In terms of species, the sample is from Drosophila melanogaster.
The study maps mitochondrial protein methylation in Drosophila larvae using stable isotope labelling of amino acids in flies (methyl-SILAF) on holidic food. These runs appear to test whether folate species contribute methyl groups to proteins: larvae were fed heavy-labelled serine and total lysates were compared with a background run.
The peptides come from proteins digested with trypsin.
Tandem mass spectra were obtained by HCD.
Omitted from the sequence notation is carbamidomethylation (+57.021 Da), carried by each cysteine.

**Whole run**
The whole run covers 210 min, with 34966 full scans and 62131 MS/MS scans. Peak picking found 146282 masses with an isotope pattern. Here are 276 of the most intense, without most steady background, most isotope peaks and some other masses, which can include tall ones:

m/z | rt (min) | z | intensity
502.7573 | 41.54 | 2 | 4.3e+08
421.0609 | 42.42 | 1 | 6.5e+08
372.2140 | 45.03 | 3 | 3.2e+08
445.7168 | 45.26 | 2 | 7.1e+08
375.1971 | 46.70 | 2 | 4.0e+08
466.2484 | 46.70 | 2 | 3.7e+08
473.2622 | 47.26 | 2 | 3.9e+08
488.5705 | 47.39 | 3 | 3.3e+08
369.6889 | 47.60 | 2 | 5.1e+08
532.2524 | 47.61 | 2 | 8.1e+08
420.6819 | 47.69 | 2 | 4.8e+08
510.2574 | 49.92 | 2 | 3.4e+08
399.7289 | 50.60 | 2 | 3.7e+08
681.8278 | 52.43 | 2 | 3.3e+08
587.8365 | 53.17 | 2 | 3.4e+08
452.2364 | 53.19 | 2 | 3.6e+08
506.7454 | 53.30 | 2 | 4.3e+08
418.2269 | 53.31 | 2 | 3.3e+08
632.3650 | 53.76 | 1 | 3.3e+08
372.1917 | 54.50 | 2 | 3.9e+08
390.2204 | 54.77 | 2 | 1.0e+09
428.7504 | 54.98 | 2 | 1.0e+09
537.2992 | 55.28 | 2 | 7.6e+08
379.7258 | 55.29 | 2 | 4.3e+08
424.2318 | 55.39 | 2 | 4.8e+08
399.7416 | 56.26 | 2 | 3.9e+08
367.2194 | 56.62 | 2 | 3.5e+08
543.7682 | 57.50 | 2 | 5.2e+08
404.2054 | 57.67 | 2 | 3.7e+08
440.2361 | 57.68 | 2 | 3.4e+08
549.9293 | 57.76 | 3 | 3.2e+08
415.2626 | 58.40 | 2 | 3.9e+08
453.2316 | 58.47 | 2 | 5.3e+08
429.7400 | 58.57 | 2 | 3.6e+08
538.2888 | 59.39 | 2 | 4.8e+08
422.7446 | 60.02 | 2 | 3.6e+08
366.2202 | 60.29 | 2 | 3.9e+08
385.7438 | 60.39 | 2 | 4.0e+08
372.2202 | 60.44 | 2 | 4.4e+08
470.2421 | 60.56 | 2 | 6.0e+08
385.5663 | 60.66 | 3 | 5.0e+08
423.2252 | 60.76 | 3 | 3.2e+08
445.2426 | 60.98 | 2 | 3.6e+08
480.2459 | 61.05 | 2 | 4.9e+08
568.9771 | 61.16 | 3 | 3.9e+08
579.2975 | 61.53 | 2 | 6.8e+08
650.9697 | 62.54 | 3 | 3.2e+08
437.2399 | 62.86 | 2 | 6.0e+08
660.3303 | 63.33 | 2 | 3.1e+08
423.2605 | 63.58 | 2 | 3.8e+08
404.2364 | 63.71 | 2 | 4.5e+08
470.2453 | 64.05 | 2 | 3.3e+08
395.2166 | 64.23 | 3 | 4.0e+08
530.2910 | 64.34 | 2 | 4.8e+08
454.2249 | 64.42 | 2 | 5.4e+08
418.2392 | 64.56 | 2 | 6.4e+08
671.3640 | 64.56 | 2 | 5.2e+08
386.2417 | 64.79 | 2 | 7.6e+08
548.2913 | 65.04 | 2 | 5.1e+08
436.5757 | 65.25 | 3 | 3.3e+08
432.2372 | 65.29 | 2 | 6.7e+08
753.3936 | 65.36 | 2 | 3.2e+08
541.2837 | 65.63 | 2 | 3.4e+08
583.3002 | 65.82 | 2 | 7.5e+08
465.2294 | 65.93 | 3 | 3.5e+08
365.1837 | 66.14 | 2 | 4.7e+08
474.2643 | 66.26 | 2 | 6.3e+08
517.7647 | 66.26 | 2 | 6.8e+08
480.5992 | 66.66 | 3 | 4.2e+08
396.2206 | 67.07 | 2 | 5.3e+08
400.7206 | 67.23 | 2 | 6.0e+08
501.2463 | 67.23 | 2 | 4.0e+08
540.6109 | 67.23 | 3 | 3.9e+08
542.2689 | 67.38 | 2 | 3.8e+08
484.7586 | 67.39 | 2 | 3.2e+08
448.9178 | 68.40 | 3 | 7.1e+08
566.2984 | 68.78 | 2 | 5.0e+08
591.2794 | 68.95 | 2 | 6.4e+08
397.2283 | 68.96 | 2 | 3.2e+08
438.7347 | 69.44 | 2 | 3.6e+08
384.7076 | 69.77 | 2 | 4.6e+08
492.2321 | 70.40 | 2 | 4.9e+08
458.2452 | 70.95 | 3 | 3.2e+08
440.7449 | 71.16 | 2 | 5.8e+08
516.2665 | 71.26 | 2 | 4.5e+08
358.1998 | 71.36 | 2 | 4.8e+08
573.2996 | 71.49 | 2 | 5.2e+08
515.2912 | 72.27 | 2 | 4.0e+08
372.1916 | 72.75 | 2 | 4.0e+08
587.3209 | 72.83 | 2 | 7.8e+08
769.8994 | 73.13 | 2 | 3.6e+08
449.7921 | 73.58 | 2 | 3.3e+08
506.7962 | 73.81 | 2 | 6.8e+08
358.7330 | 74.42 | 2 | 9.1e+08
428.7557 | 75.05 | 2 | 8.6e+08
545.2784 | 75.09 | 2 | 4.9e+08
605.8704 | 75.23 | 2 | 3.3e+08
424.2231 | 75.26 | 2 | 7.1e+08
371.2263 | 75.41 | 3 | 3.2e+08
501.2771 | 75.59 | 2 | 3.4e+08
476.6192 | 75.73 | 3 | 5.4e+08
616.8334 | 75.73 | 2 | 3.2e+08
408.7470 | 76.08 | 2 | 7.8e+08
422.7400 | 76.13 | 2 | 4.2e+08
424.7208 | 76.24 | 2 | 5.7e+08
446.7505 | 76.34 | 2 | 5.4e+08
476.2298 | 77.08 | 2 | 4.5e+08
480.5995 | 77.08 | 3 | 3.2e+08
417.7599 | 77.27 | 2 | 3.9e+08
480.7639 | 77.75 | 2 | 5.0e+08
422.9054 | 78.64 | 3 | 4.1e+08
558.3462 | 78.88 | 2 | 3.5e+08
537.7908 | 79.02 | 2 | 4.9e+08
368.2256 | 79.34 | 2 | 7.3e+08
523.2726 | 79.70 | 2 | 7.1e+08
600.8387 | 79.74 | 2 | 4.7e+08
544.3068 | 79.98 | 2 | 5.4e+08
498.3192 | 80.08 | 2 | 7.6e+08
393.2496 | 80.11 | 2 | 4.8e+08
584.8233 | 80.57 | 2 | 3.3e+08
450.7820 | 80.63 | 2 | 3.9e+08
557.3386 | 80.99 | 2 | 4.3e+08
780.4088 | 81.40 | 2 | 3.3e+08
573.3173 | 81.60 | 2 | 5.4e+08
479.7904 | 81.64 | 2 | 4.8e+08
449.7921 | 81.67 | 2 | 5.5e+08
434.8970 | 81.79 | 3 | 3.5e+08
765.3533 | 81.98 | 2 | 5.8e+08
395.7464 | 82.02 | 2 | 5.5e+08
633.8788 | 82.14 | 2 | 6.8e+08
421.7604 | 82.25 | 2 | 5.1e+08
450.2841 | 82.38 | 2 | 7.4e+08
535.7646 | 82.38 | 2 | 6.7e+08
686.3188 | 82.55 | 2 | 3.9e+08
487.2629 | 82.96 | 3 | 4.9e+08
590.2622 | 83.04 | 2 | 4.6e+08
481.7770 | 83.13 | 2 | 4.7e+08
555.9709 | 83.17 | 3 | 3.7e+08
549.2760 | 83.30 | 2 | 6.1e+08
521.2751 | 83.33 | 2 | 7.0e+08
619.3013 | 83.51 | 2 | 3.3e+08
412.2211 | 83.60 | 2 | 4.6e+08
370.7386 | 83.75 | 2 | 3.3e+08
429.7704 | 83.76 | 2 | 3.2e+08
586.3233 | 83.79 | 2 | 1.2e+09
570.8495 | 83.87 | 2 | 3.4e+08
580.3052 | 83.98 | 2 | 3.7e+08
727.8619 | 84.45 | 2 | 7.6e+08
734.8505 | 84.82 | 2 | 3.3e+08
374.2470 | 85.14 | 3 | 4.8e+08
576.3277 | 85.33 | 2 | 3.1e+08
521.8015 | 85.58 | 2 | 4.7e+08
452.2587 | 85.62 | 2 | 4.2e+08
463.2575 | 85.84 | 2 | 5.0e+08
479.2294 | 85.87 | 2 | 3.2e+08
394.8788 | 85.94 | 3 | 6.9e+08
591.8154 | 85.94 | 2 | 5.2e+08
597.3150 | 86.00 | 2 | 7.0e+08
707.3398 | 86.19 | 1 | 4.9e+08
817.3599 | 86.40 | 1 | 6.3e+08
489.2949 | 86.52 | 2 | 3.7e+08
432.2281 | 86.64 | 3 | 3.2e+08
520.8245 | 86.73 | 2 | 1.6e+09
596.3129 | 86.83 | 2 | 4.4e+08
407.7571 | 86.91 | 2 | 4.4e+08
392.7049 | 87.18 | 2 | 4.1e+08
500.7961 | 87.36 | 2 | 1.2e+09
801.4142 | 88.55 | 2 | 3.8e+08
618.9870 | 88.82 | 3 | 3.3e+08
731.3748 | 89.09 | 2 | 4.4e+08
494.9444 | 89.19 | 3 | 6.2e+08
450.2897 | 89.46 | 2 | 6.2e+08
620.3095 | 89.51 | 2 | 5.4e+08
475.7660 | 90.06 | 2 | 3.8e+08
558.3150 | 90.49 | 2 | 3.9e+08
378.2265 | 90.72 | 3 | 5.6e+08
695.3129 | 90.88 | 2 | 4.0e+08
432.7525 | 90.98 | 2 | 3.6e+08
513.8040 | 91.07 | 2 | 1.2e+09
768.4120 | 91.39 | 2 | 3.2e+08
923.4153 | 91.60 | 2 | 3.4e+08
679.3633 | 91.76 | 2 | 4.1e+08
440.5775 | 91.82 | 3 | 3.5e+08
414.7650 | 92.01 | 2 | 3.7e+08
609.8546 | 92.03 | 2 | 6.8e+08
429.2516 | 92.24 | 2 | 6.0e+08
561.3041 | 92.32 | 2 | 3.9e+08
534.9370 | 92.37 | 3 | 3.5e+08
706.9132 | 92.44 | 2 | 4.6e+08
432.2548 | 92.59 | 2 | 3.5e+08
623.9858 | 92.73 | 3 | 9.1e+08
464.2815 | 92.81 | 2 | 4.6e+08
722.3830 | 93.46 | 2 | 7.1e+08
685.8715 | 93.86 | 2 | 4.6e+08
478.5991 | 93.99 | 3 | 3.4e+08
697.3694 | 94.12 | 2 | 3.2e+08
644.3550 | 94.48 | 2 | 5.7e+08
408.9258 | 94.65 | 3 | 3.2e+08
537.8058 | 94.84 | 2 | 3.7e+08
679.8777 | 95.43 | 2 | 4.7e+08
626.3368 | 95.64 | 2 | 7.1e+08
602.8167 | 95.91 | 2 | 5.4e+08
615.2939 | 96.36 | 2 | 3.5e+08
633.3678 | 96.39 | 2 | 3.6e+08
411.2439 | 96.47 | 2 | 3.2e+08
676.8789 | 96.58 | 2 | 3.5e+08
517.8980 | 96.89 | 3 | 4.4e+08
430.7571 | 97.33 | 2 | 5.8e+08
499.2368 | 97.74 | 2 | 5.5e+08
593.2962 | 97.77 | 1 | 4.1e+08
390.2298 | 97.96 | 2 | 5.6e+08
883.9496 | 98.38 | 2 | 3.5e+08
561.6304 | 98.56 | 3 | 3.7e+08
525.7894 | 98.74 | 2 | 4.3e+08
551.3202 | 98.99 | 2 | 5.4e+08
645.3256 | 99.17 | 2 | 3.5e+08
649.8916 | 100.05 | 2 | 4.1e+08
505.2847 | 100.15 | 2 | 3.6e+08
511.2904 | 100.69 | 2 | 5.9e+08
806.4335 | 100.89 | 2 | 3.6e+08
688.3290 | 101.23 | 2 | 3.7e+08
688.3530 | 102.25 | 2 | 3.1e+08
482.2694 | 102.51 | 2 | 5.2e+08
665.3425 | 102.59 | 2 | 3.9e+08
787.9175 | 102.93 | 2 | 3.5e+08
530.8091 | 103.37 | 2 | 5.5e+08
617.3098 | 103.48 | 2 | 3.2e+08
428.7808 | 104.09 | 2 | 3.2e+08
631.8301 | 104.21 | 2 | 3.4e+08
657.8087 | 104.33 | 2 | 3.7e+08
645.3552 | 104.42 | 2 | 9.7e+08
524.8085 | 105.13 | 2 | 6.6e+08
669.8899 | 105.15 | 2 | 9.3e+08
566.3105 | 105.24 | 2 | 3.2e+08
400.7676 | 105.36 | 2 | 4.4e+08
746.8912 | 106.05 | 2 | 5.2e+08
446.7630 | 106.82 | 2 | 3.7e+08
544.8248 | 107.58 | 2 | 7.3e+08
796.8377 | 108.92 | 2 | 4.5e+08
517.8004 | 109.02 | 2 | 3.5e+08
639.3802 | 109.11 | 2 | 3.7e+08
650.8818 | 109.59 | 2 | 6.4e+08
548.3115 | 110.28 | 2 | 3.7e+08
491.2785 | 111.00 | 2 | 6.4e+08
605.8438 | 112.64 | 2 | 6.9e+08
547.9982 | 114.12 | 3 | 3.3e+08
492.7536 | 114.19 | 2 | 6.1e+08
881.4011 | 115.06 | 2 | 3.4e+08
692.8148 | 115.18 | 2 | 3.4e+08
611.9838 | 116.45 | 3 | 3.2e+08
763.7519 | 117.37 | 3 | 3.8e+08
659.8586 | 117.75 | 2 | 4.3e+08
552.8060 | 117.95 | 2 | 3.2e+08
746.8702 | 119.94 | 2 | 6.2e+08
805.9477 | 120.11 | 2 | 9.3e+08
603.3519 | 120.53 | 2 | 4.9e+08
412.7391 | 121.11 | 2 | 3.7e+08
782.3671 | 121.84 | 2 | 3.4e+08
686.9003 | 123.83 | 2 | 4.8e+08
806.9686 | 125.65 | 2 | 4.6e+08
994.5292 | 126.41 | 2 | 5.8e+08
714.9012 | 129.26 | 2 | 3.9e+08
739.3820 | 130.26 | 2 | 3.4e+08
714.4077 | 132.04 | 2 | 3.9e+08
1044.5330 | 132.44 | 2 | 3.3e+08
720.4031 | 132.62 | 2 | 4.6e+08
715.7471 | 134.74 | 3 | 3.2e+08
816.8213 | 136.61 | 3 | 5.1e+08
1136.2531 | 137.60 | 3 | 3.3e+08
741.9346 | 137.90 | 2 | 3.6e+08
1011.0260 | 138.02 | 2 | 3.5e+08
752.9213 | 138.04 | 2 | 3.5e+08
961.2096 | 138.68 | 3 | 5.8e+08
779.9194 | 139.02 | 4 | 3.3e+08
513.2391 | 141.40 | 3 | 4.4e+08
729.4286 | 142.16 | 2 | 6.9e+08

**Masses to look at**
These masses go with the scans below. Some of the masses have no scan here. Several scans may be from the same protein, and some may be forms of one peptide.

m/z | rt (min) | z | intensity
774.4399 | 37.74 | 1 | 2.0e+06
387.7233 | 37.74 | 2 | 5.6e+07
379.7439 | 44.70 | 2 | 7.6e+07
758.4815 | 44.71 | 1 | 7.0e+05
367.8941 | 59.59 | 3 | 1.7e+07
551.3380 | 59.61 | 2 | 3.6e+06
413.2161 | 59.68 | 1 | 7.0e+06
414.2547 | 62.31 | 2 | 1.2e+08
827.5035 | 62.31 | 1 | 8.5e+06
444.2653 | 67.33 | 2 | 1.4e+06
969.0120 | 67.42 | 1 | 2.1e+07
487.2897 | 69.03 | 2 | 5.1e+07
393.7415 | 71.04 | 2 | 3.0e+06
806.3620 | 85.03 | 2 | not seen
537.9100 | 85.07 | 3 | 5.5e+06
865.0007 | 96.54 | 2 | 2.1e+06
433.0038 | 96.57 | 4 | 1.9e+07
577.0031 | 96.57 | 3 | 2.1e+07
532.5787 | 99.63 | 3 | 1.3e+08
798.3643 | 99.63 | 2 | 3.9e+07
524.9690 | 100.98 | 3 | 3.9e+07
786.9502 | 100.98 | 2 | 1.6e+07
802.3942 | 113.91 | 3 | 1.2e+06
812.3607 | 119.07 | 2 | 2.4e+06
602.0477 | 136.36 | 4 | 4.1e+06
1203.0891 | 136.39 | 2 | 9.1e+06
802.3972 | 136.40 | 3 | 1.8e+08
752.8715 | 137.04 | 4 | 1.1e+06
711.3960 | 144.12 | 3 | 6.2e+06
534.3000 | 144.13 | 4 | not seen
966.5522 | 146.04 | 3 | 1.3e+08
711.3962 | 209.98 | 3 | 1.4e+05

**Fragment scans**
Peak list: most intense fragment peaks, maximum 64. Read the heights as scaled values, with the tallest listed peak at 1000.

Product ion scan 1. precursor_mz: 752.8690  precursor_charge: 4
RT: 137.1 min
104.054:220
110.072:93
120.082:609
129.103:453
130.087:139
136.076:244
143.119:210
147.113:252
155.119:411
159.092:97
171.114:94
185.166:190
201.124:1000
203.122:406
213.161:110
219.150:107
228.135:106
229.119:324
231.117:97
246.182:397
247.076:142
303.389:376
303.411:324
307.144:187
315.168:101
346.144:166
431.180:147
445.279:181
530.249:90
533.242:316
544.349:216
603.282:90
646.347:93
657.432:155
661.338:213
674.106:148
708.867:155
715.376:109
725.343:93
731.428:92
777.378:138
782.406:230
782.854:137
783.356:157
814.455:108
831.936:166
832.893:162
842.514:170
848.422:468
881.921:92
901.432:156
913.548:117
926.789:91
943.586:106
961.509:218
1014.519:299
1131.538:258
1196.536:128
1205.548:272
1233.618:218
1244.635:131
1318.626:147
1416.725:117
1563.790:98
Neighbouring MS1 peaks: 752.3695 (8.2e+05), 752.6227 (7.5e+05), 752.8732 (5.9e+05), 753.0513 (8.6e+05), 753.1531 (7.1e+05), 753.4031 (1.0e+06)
Possible peptides:
#1 VMDAGKLVSDDLVVDMIDSNLDKPECK with an M+2 precursor, 99%
Peak labels:
104.054 → immonium M
129.103 → y1-H2O
130.087 → y1-NH3
147.113 → y1
203.122 → a2
231.117 → b2
307.144 → y2
315.168 → int. SNL
346.144 → b3
431.180 → int. SDDL
533.242 → y4
603.282 → y10 2+
661.338 → y5
715.376 → b7
725.343 → y12 2+
782.854 → y13 2+
783.356 → y13 2+ M+1
814.455 → b8
881.921 → y15 2+
1131.538 → b11
1205.548 → y10
1244.635 → b12
1318.626 → y11

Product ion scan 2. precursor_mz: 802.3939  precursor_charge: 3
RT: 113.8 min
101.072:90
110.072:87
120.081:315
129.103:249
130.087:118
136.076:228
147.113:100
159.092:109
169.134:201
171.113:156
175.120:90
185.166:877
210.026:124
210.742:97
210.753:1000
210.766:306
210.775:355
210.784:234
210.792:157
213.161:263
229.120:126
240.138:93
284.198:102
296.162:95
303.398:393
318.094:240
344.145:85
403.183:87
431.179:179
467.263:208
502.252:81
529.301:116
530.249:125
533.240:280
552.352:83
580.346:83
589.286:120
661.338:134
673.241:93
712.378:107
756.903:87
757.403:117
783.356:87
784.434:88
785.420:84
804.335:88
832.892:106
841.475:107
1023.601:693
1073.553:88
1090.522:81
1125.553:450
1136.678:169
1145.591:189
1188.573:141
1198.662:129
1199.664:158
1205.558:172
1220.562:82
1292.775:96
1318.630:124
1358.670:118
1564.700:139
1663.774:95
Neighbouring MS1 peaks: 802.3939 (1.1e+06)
Possible peptides:
#1 LVSDDLVVDMIDSNLDKPECK, 99%
Peak labels:
129.103 → y1-H2O
130.087 → y1-NH3
147.113 → y1
185.166 → a2
213.161 → b2
318.094 → int. SDD
344.145 → int. DDL
431.179 → int. SDDL
502.252 → y8 2+
530.249 → b5
533.240 → y4
661.338 → y5
841.475 → b8
1090.522 → y9
1205.558 → y10
1318.630 → y11
1564.700 → y13
1663.774 → y14

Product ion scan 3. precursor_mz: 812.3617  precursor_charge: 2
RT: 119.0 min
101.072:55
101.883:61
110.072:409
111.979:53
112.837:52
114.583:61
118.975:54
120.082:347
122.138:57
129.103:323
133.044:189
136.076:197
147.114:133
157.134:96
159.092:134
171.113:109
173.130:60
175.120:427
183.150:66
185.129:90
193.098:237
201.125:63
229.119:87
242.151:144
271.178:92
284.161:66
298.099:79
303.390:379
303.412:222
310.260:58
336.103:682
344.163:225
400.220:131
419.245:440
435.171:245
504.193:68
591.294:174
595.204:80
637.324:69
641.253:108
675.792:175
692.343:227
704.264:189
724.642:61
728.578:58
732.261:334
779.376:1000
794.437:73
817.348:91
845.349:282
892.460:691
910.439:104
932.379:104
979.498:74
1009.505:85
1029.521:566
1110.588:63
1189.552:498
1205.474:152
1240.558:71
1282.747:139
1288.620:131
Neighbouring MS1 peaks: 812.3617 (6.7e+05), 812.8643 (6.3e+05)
Possible peptides:
#1 [Formyl]-FCVCHLSTGDMLR, 85%
Peak labels:
110.072 → immonium H
120.082 → immonium F
133.044 → immonium C(cam)
173.130 → int. LS-CO
175.120 → y1
201.125 → int. LS
271.178 → y2-NH3
298.099 → int. CH
336.103 → b2
419.245 → y3
435.171 → b3
591.294 → y5
595.204 → b4
692.343 → y6
704.264 → a5
732.261 → b5
779.376 → y7
817.348 → a6
845.349 → b6
892.460 → y8
932.379 → b7
1029.521 → y9
1189.552 → y10
1205.474 → b10
1288.620 → y11

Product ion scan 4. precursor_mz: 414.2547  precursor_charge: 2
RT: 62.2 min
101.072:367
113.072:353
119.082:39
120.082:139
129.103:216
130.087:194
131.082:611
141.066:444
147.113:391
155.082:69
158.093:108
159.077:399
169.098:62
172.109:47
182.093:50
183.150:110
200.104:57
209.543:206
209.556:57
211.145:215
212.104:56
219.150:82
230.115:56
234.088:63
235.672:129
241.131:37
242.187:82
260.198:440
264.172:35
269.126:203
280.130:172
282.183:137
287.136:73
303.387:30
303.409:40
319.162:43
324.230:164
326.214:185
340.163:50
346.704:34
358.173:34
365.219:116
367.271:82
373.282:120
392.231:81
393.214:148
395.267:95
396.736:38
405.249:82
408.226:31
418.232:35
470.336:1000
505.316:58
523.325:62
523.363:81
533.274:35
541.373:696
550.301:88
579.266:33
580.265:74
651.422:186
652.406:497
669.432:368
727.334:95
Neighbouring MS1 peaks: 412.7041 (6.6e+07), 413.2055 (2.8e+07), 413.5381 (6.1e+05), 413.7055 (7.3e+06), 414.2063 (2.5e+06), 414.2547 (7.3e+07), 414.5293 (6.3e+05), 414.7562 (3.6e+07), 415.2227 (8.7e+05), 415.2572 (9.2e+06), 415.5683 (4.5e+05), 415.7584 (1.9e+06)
Possible peptides:
#1 GTQAPLLK, 99%
Peak labels:
101.072 → immonium Q
129.103 → y1-H2O
130.087 → y1-NH3
131.082 → a2
141.066 → b2-H2O
147.113 → y1
159.077 → b2
169.098 → int. AP
172.109 → int. QA-CO
183.150 → int. PL-CO
200.104 → int. QA
211.145 → int. PL
212.104 → int. TQ-H2O
230.115 → int. TQ
235.672 → y4 2+
242.187 → y2-H2O
260.198 → y2
269.126 → b3-H2O
282.183 → int. APL
287.136 → b3
324.230 → int. PLL
340.163 → b4-H2O
358.173 → b4
373.282 → y3
395.267 → int. APLL
405.249 → p-H2O 2+
470.336 → y4
541.373 → y5
550.301 → b6-H2O
652.406 → y6-NH3
669.432 → y6

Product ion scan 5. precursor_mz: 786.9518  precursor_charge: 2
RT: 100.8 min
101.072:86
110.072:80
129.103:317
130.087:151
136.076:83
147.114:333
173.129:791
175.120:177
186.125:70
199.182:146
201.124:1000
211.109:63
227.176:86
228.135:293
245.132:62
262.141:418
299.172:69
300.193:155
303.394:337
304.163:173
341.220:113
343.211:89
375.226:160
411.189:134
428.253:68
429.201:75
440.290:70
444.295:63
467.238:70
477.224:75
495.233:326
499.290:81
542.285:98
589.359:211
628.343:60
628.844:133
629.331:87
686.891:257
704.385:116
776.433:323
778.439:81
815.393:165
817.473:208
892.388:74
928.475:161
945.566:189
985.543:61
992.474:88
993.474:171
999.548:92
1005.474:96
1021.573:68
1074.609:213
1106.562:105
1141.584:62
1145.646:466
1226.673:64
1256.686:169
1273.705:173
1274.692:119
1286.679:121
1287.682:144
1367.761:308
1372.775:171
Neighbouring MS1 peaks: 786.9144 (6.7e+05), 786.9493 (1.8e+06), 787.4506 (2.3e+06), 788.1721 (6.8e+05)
Possible peptides:
#1 TVVQAEKLDTLLDK, 99%
Peak labels:
101.072 → immonium Q
129.103 → y1-H2O
130.087 → y1-NH3
147.114 → y1
173.129 → a2
199.182 → int. LL-CO
201.124 → b2
227.176 → int. LL
228.135 → int. VQ
262.141 → y2
299.172 → int. VQA
300.193 → b3
375.226 → y3
428.253 → b4
499.290 → b5
589.359 → y5
628.844 → y11-NH3 2+
686.891 → y12 2+
704.385 → y6
778.439 → p-NH3 2+
817.473 → y7
945.566 → y8
1074.609 → y9
1145.646 → y10
1256.686 → y11-NH3
1273.705 → y11
1372.775 → y12

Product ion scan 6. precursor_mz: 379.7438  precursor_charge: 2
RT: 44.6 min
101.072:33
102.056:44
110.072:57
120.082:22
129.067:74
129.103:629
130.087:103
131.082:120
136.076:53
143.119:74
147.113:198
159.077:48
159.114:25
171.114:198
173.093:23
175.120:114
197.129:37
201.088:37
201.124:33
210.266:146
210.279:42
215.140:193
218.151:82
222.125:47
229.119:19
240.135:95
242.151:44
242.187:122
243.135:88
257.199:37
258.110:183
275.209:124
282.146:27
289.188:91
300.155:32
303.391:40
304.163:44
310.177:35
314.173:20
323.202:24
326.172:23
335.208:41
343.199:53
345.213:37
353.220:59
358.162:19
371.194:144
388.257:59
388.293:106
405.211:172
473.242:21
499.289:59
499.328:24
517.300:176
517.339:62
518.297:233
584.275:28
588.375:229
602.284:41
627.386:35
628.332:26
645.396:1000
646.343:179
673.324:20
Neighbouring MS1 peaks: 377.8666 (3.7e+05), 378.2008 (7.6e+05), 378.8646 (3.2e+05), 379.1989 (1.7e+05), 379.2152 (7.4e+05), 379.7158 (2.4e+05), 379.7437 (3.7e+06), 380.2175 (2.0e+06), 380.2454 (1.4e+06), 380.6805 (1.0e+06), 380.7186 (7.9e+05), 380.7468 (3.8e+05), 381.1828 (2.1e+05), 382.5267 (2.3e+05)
Possible peptides:
#1 LGAELKK, 99%
Peak labels:
102.056 → immonium E
129.103 → y1-H2O
130.087 → y1-NH3
143.119 → a2
147.113 → y1
171.114 → b2
242.151 → b3
257.199 → y2-H2O
258.110 → int. GAE
275.209 → y2
314.173 → int. AEL
323.202 → y6 2+
343.199 → a4
371.194 → b4
388.293 → y3
499.328 → y4-H2O
517.339 → y4
588.375 → y5
627.386 → y6-H2O
645.396 → y6

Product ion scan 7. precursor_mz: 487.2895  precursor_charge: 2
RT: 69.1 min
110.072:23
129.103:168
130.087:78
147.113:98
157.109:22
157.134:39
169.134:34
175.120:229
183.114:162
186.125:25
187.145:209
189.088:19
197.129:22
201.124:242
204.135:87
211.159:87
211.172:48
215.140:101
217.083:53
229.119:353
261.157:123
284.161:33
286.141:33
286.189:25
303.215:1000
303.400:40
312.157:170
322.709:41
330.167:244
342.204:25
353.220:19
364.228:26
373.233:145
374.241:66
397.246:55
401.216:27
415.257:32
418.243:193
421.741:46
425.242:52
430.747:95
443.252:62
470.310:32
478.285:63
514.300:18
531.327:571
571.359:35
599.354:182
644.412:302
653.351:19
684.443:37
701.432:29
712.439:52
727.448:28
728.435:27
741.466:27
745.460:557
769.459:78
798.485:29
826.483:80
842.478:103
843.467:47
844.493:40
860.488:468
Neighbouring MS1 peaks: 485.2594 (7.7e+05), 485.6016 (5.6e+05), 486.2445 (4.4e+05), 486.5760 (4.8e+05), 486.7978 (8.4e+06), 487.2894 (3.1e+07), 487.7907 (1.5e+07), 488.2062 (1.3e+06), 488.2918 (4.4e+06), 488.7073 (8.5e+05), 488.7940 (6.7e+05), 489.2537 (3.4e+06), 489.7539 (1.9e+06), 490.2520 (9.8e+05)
Possible peptides:
#1 LDTLLDKR, 99%
Peak labels:
157.109 → y1-H2O
175.120 → y1
187.145 → int. TL-CO
189.088 → int. DT-CO
197.129 → int. TL-H2O
201.124 → a2
215.140 → int. TL
217.083 → int. DT
229.119 → b2
286.189 → y2-NH3
303.215 → y2
312.157 → b3-H2O
322.709 → y5 2+
330.167 → b3
342.204 → int. LLD
364.228 → y6-H2O 2+
373.233 → y6 2+
401.216 → y3-NH3
415.257 → a4
418.243 → y3
421.741 → y7-H2O 2+
425.242 → b4-H2O
430.747 → y7 2+
443.252 → b4
478.285 → p-H2O 2+
514.300 → y4-NH3
531.327 → y4
644.412 → y5
653.351 → b6-H2O
727.448 → y6-H2O
728.435 → y6-NH3
745.460 → y6
842.478 → y7-H2O
843.467 → y7-NH3
860.488 → y7

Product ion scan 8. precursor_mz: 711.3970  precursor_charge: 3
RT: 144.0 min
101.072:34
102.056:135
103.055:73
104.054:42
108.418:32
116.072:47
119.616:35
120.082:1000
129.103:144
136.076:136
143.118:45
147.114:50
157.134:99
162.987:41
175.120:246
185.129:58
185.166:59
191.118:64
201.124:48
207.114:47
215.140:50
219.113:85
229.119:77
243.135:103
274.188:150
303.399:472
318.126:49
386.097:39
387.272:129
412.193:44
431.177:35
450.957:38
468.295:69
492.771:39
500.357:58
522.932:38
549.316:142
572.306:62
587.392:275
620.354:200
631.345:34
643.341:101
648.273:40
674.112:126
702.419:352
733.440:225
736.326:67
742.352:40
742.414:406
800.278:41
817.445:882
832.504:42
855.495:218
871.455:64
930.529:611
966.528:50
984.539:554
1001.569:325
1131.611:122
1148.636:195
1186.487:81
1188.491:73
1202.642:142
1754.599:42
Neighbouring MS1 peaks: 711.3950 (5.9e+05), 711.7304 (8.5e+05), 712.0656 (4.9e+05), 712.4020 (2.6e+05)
Possible peptides:
#1 KTNLDAVIEFAIDDSLLVR, 99%
Peak labels:
102.056 → immonium E
120.082 → immonium F
157.134 → int. AI-CO
175.120 → y1
185.129 → int. AI
191.118 → int. FA-CO
201.124 → int. SL
215.140 → int. IE-CO
219.113 → int. FA
229.119 → int. LD
243.135 → int. IE
274.188 → y2
387.272 → y3
431.177 → int. IDDS
492.771 → b9 2+
500.357 → y4
572.306 → b5
587.392 → y5
643.341 → b6
702.419 → y6
742.414 → b7
817.445 → y7
855.495 → b8
930.529 → y8
966.528 → b9-H2O
984.539 → b9
1001.569 → y9
1131.611 → b10
1148.636 → y10
1202.642 → b11

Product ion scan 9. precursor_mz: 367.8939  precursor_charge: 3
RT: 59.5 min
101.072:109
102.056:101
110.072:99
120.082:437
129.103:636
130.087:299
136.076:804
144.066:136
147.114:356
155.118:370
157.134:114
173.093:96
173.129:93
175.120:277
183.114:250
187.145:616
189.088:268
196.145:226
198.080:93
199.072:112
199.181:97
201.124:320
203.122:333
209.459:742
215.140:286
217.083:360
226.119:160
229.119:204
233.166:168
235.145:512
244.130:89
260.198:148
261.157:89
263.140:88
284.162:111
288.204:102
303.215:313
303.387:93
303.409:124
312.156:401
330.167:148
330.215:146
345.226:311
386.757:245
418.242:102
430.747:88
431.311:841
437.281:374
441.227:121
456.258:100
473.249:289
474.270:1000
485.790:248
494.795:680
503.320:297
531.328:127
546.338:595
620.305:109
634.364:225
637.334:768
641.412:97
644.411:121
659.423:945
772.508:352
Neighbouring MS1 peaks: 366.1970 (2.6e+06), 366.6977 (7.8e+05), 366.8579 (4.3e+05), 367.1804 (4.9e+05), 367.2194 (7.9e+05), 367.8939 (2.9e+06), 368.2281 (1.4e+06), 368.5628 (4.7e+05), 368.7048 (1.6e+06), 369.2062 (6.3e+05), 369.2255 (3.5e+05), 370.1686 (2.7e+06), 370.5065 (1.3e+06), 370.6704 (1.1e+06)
Against scan 7, this peptide measures about 128.10 Da heavier. The peaks in common include that scan's b2 and b3. Shifted by that mass: that scan's y1 to 303.215 (y2 here), y2 to 431.311 (y3 here), y3 to 546.338 (y4 here), y4 to 659.423 (y5 here), y5 to 772.508 (y6 here).
Possible peptides:
#1 LDTLLDKRK, 99%
Peak labels:
129.103 → y1-H2O
130.087 → y1-NH3
147.114 → y1
201.124 → a2
229.119 → b2
303.215 → y2
312.156 → b3-H2O
330.167 → b3
330.215 → y5 2+
386.757 → y6 2+
431.311 → y3
437.281 → y7 2+
485.790 → y8-H2O 2+
494.795 → y8 2+
546.338 → y4
641.412 → y5-H2O
659.423 → y5
772.508 → y6

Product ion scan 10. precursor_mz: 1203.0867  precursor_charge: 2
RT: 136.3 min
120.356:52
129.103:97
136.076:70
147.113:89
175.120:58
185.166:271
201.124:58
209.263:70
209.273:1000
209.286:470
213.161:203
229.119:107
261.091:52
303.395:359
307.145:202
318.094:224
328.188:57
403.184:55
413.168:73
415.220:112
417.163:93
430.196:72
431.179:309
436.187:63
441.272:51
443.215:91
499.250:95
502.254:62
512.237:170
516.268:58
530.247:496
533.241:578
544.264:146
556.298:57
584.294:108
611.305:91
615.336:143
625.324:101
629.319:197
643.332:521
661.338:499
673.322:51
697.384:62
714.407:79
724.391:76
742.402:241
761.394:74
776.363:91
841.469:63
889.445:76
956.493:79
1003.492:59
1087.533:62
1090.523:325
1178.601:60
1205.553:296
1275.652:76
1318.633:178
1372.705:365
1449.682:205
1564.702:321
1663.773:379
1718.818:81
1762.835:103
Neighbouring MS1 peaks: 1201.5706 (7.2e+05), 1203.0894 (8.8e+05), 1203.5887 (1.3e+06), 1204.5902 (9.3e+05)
Same neutral mass as scan 2, in a different charge state, but 22 min later. Recurring here: scan 2's y1, y4, y5, y9, y10, y11, y13 and y14.
Possible peptides:
#1 LVSDDLVVDMIDSNLDKPECK, 99%
Peak labels:
129.103 → y1-H2O
147.113 → y1
185.166 → a2
201.124 → int. DL-CO
213.161 → b2
229.119 → int. DL
307.145 → y2
318.094 → int. SDD
328.188 → int. DLV
415.220 → b4
417.163 → int. VSDD
430.196 → int. IDSN
431.179 → int. SDDL
436.187 → y3
443.215 → int. DDLV
502.254 → a5
512.237 → b5-H2O
530.247 → b5
533.241 → y4
615.336 → a6
625.324 → b6-H2O
643.332 → b6
661.338 → y5
714.407 → a7
724.391 → b7-H2O
742.402 → b7
776.363 → y6
841.469 → b8
889.445 → y7
956.493 → b9
1003.492 → y8
1087.533 → b10
1090.523 → y9
1205.553 → y10
1318.633 → y11
1449.682 → y12
1564.702 → y13
1663.773 → y14
1762.835 → y15

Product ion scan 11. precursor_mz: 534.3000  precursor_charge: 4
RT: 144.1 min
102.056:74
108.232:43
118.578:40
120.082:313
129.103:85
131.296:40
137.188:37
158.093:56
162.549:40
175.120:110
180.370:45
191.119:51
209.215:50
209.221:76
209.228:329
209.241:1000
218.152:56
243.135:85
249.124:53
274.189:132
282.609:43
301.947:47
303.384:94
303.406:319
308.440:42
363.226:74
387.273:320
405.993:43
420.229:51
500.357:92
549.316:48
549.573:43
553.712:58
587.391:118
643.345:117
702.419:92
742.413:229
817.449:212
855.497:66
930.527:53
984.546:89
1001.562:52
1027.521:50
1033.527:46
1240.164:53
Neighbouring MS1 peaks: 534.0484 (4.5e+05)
Possible peptides:
#1 KTNLDAVIEFAIDDSLLVR with an M+2 precursor, 99%
Peak labels:
102.056 → immonium E
120.082 → immonium F
158.093 → y1-NH3
175.120 → y1
274.189 → y2
387.273 → y3
500.357 → y4
587.391 → y5
643.345 → b6
702.419 → y6
742.413 → b7
817.449 → y7
855.497 → b8
930.527 → y8
984.546 → b9
1001.562 → y9

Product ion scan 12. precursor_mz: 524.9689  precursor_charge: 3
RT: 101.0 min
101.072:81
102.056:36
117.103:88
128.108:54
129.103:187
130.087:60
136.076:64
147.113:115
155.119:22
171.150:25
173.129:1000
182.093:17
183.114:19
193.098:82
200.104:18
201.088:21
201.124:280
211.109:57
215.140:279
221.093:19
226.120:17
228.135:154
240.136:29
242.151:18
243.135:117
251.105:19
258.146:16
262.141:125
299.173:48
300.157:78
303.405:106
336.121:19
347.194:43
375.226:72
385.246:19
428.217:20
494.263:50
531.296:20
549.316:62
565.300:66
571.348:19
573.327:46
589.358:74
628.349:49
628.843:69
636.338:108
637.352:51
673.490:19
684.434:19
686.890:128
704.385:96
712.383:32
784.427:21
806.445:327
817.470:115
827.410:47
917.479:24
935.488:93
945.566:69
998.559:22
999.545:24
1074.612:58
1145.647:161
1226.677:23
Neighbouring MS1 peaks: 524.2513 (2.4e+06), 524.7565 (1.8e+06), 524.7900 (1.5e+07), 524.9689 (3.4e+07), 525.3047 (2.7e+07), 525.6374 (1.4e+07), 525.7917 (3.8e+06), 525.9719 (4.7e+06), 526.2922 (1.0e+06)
The same neutral mass as scan 5, in a different charge state and at about the same time. The peaks in common include that scan's y3, y5, y6, y7, y8, y9, y10 and y12 2+.
Possible peptides:
#1 TVVQAEKLDTLLDK, 99%
Peak labels:
101.072 → immonium Q
102.056 → immonium E
129.103 → y1-H2O
130.087 → y1-NH3
147.113 → y1
173.129 → a2
183.114 → b2-H2O
200.104 → int. QA
201.088 → int. AE
201.124 → b2
215.140 → int. TL
228.135 → int. VQ
240.136 → int. EK-H2O
258.146 → int. EK
262.141 → y2
299.173 → int. VQA
375.226 → y3
428.217 → int. VQAE
571.348 → y5-H2O
573.327 → y10 2+
589.358 → y5
628.349 → y11-H2O 2+
628.843 → y11-NH3 2+
637.352 → y11 2+
686.890 → y12 2+
704.385 → y6
817.470 → y7
945.566 → y8
1074.612 → y9
1145.647 → y10

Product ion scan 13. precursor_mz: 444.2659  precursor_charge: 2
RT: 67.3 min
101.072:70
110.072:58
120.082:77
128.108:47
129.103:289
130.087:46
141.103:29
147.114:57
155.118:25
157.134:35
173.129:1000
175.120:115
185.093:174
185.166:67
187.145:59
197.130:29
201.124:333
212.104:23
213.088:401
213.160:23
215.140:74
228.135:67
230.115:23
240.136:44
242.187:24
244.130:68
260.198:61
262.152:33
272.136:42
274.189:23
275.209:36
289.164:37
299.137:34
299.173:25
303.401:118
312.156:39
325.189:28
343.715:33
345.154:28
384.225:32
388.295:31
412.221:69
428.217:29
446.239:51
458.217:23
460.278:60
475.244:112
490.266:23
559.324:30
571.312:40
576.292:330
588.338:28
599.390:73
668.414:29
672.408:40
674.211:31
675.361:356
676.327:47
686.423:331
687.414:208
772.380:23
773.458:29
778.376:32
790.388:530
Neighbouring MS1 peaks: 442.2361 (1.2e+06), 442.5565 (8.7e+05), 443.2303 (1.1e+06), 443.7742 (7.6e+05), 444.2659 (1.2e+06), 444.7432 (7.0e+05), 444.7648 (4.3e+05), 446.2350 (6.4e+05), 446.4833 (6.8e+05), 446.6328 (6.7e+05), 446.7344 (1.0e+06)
Against scan 12, the neutral mass is about 685.37 Da lighter. Recurring here: scan 12's b2. Shifted by that mass: scan 12's y8 to 260.198 (y2 here), y10 to 460.278 (y4 here).
Possible peptides:
#1 TVVQAEKL, 65%
Peak labels:
101.072 → immonium Q
173.129 → a2
201.124 → b2
242.187 → y2-H2O
260.198 → y2
299.173 → int. VQA
428.217 → int. VQAE
460.278 → y4
571.312 → y5-NH3
588.338 → y5

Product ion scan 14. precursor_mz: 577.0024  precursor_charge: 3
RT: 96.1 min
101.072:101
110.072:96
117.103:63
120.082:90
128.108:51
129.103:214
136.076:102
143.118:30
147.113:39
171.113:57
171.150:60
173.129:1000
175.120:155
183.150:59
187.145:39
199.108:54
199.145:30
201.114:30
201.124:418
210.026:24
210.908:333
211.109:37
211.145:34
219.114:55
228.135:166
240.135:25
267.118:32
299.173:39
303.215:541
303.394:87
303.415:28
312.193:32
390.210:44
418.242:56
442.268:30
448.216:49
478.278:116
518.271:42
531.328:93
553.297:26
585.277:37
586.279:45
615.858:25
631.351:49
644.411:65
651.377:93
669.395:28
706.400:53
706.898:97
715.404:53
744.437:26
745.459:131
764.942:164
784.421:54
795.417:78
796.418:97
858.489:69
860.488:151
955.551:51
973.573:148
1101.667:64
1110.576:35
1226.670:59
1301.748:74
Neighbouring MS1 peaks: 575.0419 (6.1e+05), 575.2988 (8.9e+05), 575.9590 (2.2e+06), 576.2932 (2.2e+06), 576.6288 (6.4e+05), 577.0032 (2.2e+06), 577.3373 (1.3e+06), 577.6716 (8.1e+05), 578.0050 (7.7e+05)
Relative to scan 5, this peptide measures about 156.10 Da heavier. The peaks in common include that scan's b2. Moved by the same mass: scan 5's y1 to 303.215 (y2 here), y2 to 418.242 (y3 here), y3 to 531.328 (y4 here), y5 to 745.459 (y6 here), y6 to 860.488 (y7 here).
Possible peptides:
#1 TVVQAEKLDTLLDKR, 99%
Peak labels:
101.072 → immonium Q
171.150 → int. VV-CO
173.129 → a2
175.120 → y1
199.145 → int. VV
201.114 → y3-NH3 2+
201.124 → b2
228.135 → int. VQ
299.173 → int. VQA
303.215 → y2
418.242 → y3
442.268 → int. AEKL
531.328 → y4
615.858 → y10 2+
644.411 → y5
651.377 → y11 2+
706.400 → y12-H2O 2+
706.898 → y12-NH3 2+
715.404 → y12 2+
745.459 → y6
764.942 → y13 2+
860.488 → y7
973.573 → y8
1101.667 → y9
1301.748 → y11
Probable co-eluting peptide: TPIVGFNSDPLHSEGR (3+, m/z 575.96): b2 199.108, b3 312.193, y4 448.216, y5 585.277, y7 795.417

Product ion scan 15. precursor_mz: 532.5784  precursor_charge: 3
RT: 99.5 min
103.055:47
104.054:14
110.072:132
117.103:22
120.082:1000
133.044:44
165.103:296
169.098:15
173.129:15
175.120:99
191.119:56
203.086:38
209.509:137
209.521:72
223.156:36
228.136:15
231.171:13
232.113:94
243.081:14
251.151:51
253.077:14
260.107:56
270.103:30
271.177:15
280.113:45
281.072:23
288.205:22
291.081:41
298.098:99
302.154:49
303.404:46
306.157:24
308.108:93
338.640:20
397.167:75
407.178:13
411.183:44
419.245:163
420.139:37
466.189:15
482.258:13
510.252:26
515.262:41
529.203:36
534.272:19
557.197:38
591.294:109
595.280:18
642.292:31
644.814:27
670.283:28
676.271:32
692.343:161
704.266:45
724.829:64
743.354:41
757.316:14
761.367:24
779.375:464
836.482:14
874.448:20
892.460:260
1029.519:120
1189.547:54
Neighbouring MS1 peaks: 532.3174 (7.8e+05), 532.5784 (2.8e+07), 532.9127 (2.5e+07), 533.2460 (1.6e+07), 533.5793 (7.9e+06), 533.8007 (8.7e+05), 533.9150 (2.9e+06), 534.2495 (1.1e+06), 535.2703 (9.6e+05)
Against scan 3, this peptide measures about 28.00 Da lighter. Shared peaks include that scan's y1, y3, y5, y6, y7, y8, y9 and y10. Shifted by that mass: scan 3's b2 to 308.108, b3 to 407.178, b5 to 704.266.
Possible peptides:
#1 FCVCHLSTGDMLR, 99%
Peak labels:
104.054 → immonium M
110.072 → immonium H
120.082 → immonium F
133.044 → immonium C(cam)
175.120 → y1
223.156 → int. HL-CO
232.113 → int. CV-CO
251.151 → int. HL
260.107 → int. CV
270.103 → int. CH-CO
271.177 → y2-NH3
280.113 → a2
288.205 → y2
298.098 → int. CH
308.108 → b2
397.167 → int. VCH
407.178 → b3
411.183 → int. CHL
419.245 → y3
420.139 → int. CVC
510.252 → int. VCHL
515.262 → y9 2+
534.272 → y4
557.197 → int. CVCH
591.294 → y5
595.280 → y10 2+
644.814 → y11 2+
676.271 → a5
692.343 → y6
704.266 → b5
724.829 → y12 2+
761.367 → y7-H2O
779.375 → y7
874.448 → y8-H2O
892.460 → y8
1029.519 → y9
1189.547 → y10

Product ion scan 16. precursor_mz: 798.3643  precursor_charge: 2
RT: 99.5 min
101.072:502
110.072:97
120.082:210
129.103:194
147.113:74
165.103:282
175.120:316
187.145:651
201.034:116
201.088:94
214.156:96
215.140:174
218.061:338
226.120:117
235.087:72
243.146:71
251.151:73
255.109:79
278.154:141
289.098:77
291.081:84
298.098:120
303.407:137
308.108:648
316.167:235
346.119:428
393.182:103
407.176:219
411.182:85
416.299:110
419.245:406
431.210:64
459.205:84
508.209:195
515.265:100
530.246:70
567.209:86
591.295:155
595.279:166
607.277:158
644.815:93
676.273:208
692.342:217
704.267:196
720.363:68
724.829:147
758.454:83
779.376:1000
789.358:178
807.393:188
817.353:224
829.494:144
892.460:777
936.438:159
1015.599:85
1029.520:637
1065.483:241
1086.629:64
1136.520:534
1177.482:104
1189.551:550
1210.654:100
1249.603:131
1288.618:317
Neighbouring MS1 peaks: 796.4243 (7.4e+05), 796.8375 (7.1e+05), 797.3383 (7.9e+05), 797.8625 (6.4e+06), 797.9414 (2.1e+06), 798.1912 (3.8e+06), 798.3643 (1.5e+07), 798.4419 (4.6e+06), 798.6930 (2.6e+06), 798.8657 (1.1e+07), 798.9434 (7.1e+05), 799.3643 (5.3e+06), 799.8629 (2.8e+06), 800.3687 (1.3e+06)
Same neutral mass as scan 15, in a different charge state and at about the same time. Recurring here: scan 15's y7, y8, y9, y9 2+, y10, y10 2+, y11 2+ and y12 2+.
Possible peptides:
#1 FCVCHLSTGDMLR, 99%
Peak labels:
110.072 → immonium H
120.082 → immonium F
175.120 → y1
251.151 → int. HL
298.098 → int. CH
308.108 → b2
407.176 → b3
411.182 → int. CHL
419.245 → y3
515.265 → y9 2+
567.209 → b4
591.295 → y5
595.279 → y10 2+
644.815 → y11 2+
676.273 → a5
692.342 → y6
704.267 → b5
724.829 → y12 2+
779.376 → y7
789.358 → p-H2O 2+
817.353 → b6
892.460 → y8
1029.520 → y9
1177.482 → b10
1189.551 → y10
1288.618 → y11
Probable co-eluting peptide: TIAELNKPGAPAPTLKENAGEASVANLDKLR (4+, m/z 797.94): b2 215.140, y3 416.299, y6 758.454, y7 829.494, y9 1015.599, y10 1086.629

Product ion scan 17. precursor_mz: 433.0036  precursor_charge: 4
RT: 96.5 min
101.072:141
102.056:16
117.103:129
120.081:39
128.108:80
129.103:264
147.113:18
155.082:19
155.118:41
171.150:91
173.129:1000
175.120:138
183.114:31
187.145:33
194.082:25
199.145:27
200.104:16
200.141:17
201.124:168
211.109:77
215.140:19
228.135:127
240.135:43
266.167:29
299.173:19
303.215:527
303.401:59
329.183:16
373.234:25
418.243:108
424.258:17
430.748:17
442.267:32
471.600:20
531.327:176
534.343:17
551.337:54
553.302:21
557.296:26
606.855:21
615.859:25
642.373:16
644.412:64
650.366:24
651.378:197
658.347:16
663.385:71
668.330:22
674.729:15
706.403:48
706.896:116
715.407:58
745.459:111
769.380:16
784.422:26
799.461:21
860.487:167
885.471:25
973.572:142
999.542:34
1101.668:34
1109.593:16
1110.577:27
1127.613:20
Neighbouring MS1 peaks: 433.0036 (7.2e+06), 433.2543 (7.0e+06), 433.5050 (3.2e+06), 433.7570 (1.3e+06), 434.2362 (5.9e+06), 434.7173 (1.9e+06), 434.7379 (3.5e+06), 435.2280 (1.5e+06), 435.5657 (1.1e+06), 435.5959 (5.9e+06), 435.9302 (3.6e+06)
Same neutral mass as scan 14, at another charge and at about the same time. The peaks in common include scan 14's y5, y6, y7, y8, y9, y10 2+, y11 2+ and y12 2+.
Possible peptides:
#1 TVVQAEKLDTLLDKR, 99%
Peak labels:
101.072 → immonium Q
102.056 → immonium E
171.150 → int. VV-CO
173.129 → a2
175.120 → y1
183.114 → b2-H2O
187.145 → int. TL-CO
199.145 → int. VV
200.104 → int. QA
200.141 → int. VQ-CO
201.124 → b2
215.140 → int. TL
228.135 → int. VQ
266.167 → y4 2+
299.173 → int. VQA
303.215 → y2
329.183 → int. AEK
373.234 → y6 2+
418.243 → y3
430.748 → y7 2+
442.267 → int. AEKL
531.327 → y4
551.337 → y9 2+
606.855 → y10-H2O 2+
615.859 → y10 2+
642.373 → y11-H2O 2+
644.412 → y5
651.378 → y11 2+
706.403 → y12-H2O 2+
706.896 → y12-NH3 2+
715.407 → y12 2+
745.459 → y6
860.487 → y7
973.572 → y8
1101.668 → y9

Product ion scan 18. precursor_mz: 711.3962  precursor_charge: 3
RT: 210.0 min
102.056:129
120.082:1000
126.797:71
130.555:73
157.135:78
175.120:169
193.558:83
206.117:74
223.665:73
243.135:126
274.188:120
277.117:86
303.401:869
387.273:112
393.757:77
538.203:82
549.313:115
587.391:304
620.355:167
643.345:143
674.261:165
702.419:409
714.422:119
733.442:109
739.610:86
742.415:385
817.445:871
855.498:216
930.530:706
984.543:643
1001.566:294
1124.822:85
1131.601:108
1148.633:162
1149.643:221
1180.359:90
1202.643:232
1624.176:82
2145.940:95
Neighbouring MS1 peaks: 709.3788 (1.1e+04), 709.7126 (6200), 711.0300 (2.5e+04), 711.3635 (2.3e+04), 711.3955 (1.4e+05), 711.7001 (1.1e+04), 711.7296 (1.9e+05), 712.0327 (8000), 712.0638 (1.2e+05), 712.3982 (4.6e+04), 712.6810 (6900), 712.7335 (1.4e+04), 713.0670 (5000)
The same precursor as scan 8, but 66 min later. The peaks in common include scan 8's y2, y3, y5, y6, y7, y8, y9 and y10.
Possible peptides:
#1 KTNLDAVIEFAIDDSLLVR, 99%
Peak labels:
102.056 → immonium E
120.082 → immonium F
175.120 → y1
243.135 → int. IE
274.188 → y2
277.117 → int. EF
387.273 → y3
587.391 → y5
643.345 → b6
702.419 → y6
714.422 → a7
742.415 → b7
817.445 → y7
855.498 → b8
930.530 → y8
984.543 → b9
1001.566 → y9
1131.601 → b10
1148.633 → y10
1149.643 → y10 M+1
1202.643 → b11

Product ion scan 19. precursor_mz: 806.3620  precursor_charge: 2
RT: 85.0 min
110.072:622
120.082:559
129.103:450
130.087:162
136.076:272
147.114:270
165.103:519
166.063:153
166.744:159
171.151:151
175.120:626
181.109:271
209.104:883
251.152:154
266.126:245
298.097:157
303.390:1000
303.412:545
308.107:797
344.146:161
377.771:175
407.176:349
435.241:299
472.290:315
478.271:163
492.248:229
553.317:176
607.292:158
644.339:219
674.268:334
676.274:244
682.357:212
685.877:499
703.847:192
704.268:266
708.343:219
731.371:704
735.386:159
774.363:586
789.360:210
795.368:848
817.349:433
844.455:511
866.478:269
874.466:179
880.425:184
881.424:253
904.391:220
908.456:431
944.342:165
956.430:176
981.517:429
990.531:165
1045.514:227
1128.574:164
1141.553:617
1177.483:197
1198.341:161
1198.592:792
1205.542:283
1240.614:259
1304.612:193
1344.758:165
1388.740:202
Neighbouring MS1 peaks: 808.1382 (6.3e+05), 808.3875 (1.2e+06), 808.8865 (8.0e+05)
Compared with scan 16, this peptide measures about 16.00 Da heavier. Recurring here: scan 16's b2, b3, b5, b6, b10 and y1. Shifted by that mass: scan 16's y3 to 435.241, y5 to 607.292, y6 to 708.343, y7 to 795.368, y8 to 908.456.
Possible peptides:
#1 FCVCHLSTGDM[Oxidation]LR, 99%
Peak labels:
110.072 → immonium H
120.082 → immonium F
175.120 → y1
308.107 → b2
407.176 → b3
435.241 → y3
607.292 → y5
644.339 → y6-CH4SO
676.274 → a5
704.268 → b5
708.343 → y6
731.371 → y7-CH4SO
774.363 → p-CH4SO 2+
789.360 → a6
795.368 → y7
817.349 → b6
844.455 → y8-CH4SO
904.391 → b7
908.456 → y8
981.517 → y9-CH4SO
1045.514 → y9
1141.553 → y10-CH4SO
1177.483 → b10
1205.542 → y10
1240.614 → y11-CH4SO
1304.612 → y11

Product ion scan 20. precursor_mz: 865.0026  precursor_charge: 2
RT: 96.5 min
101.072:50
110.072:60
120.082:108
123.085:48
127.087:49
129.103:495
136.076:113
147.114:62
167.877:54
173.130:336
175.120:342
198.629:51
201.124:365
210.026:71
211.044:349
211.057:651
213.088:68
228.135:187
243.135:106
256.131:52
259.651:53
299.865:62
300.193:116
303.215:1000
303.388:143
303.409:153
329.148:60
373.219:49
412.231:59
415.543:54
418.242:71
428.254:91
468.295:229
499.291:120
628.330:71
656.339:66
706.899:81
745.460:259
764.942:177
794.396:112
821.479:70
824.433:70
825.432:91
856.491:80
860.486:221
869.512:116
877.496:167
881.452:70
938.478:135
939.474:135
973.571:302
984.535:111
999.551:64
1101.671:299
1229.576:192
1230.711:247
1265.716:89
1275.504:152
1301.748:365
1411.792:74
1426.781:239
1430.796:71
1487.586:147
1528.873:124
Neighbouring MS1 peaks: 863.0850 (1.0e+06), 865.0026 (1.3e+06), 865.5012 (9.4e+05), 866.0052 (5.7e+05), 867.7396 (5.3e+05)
The same neutral mass as scan 14, in a different charge state and at about the same time. Recurring here: scan 14's y2, y3, y6, y7, y8, y9, y11 and y13 2+.
Possible peptides:
#1 TVVQAEKLDTLLDKR, 99%
Peak labels:
101.072 → immonium Q
173.130 → a2
175.120 → y1
201.124 → b2
228.135 → int. VQ
300.193 → b3
303.215 → y2
329.148 → int. QAE
418.242 → y3
428.254 → b4
499.291 → b5
628.330 → b6
706.899 → y12-NH3 2+
745.460 → y6
764.942 → y13 2+
856.491 → p-NH3 2+
860.486 → y7
869.512 → b8
973.571 → y8
984.535 → b9
1101.671 → y9
1230.711 → y10
1301.748 → y11
1411.792 → y12-H2O
1426.781 → b13
1528.873 → y13

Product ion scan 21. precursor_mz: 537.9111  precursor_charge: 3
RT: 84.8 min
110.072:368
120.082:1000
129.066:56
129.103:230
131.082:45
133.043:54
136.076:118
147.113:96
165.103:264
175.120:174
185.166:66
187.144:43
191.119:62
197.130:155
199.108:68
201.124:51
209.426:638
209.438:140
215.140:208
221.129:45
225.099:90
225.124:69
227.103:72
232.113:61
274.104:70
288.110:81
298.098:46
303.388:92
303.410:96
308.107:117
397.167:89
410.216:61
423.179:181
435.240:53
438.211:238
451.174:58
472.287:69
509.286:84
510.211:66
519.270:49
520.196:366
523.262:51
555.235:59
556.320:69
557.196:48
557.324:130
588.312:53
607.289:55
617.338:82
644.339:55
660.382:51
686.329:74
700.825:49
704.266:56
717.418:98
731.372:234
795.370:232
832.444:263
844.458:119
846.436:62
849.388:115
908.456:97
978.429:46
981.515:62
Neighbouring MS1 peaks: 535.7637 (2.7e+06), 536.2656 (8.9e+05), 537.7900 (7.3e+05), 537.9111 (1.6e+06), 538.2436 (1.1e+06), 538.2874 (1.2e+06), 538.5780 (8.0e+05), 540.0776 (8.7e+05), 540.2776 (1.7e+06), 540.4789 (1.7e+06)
The same neutral mass as scan 19, at another charge and at about the same time. Recurring here: scan 19's b2, b5, y1, y3, y5, y7 and y8.
Possible peptides:
#1 FCVCHLSTGDM[Oxidation]LR, 99%
Peak labels:
110.072 → immonium H
120.082 → immonium F
133.043 → immonium C(cam)
175.120 → y1
274.104 → int. TGD
308.107 → b2
397.167 → int. VCH
435.240 → y3
523.262 → y9 2+
557.196 → int. CVCH
607.289 → y5
644.339 → y6-CH4SO
704.266 → b5
731.372 → y7-CH4SO
795.370 → y7
844.458 → y8-CH4SO
908.456 → y8
981.515 → y9-CH4SO

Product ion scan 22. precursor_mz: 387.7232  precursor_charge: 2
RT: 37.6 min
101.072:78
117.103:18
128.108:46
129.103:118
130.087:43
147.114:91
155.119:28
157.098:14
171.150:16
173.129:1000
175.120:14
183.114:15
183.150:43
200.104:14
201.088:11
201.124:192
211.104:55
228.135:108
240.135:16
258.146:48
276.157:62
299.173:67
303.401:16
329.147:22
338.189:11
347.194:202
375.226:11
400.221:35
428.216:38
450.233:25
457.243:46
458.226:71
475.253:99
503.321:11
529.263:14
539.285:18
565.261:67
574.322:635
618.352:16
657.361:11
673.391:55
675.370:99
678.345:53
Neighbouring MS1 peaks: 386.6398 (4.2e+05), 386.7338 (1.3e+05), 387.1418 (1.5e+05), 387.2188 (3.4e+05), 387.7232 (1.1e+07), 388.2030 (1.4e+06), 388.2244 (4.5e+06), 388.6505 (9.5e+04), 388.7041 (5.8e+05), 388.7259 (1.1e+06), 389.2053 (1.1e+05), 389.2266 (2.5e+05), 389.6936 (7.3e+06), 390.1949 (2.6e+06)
Against scan 12, the neutral mass is about 798.45 Da lighter. Shared peaks include that scan's b2 and y1. Shifted by that mass: that scan's y9 to 276.157 (y2 here), y10 to 347.194 (y3 here).
Possible peptides:
#1 TVVQAEK, 99%
Peak labels:
101.072 → immonium Q
129.103 → y1-H2O
130.087 → y1-NH3
147.114 → y1
173.129 → a2
183.114 → b2-H2O
200.104 → int. QA
201.088 → int. AE
201.124 → b2
228.135 → int. VQ
258.146 → y2-H2O
276.157 → y2
299.173 → int. VQA
329.147 → int. QAE
347.194 → y3
428.216 → int. VQAE
457.243 → y4-H2O
458.226 → y4-NH3
475.253 → y4
574.322 → y5
673.391 → y6

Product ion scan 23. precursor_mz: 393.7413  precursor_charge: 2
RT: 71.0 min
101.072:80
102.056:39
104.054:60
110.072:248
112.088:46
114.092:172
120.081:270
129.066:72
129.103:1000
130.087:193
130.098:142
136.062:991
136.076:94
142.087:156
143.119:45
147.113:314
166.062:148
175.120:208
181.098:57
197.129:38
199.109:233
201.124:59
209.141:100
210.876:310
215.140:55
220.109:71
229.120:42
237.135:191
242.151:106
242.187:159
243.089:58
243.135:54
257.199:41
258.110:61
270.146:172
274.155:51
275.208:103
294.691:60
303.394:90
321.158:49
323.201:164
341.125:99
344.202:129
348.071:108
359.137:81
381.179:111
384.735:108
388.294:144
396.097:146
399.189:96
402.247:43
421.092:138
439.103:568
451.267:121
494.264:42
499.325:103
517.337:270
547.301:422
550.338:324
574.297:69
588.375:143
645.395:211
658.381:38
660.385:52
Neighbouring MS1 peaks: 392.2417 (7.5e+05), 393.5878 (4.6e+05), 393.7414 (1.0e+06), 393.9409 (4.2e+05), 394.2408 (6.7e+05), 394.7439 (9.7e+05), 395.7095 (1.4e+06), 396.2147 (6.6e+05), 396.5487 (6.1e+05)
Against scan 6, the neutral mass is about 28.00 Da heavier. Recurring here: scan 6's y1, y2, y3, y4, y5, y6 and y6 2+. Shifted by that mass: that scan's b2 to 199.109, b3 to 270.146, b4 to 399.189.
Possible peptides:
#1 [Formyl]-LGAELKK, 85%
Peak labels:
102.056 → immonium E
114.092 → a1
129.103 → y1-H2O
130.087 → y1-NH3
142.087 → b1
147.113 → y1
181.098 → b2-H2O
199.109 → b2
242.151 → a3
257.199 → y2-H2O
258.110 → int. GAE
270.146 → b3
275.208 → y2
294.691 → y5 2+
323.201 → y6 2+
381.179 → b4-H2O
384.735 → p-H2O 2+
388.294 → y3
399.189 → b4
494.264 → b5-H2O
499.325 → y4-H2O
517.337 → y4
588.375 → y5
645.395 → y6

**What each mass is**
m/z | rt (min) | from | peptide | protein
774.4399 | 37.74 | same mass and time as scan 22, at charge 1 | TVVQAEK | Ak2
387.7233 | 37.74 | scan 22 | TVVQAEK | Ak2
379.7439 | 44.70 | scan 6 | LGAELKK | Ak2
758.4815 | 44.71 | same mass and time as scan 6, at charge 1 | LGAELKK | Ak2
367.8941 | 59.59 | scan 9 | LDTLLDKRK | Ak2
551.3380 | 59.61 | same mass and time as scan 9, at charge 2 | LDTLLDKRK | Ak2
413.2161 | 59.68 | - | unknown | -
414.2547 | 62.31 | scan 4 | GTQAPLLK | Ak2
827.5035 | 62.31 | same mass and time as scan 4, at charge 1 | GTQAPLLK | Ak2
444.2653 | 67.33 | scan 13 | TVVQAEKL (uncertain) | Ak2, if the peptide is right
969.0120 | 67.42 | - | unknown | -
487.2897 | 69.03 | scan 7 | LDTLLDKR | Ak2
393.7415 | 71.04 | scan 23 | [Formyl]-LGAELKK | Ak2
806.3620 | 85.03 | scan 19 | FCVCHLSTGDM[Oxidation]LR | Ak2
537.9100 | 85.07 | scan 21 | FCVCHLSTGDM[Oxidation]LR | Ak2
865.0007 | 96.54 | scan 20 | TVVQAEKLDTLLDKR | Ak2
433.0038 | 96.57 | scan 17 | TVVQAEKLDTLLDKR | Ak2
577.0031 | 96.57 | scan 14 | TVVQAEKLDTLLDKR | Ak2
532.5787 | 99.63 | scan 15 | FCVCHLSTGDMLR | Ak2
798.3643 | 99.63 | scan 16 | FCVCHLSTGDMLR | Ak2
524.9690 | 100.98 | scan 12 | TVVQAEKLDTLLDK | Ak2
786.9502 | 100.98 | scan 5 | TVVQAEKLDTLLDK | Ak2
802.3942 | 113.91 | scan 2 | LVSDDLVVDMIDSNLDKPECK | Ak2
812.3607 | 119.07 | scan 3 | [Formyl]-FCVCHLSTGDMLR | Ak2
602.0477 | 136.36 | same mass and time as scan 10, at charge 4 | LVSDDLVVDMIDSNLDKPECK | Ak2
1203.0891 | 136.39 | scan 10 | LVSDDLVVDMIDSNLDKPECK | Ak2
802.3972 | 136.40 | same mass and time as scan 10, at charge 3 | LVSDDLVVDMIDSNLDKPECK | Ak2
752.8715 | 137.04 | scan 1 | VMDAGKLVSDDLVVDMIDSNLDKPECK with an M+2 precursor | Ak2
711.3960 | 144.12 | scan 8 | KTNLDAVIEFAIDDSLLVR | Ak2
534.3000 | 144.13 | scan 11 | KTNLDAVIEFAIDDSLLVR with an M+2 precursor | Ak2
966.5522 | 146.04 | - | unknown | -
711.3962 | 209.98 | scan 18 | KTNLDAVIEFAIDDSLLVR | Ak2

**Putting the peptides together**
- Scans 1, 2, 3, 4, 5, 6, 7, 8, 9, 10, 11, 12, 14, 15, 16, 17, 18, 19, 20, 21, 22 and 23: 11 peptides of Adenylate kinase 2 (Ak2, Q9U915). These scans cover residues 32-39, 42-54, 63-96 and 107-140 of its 240 residues. Scan 13 may belong here too.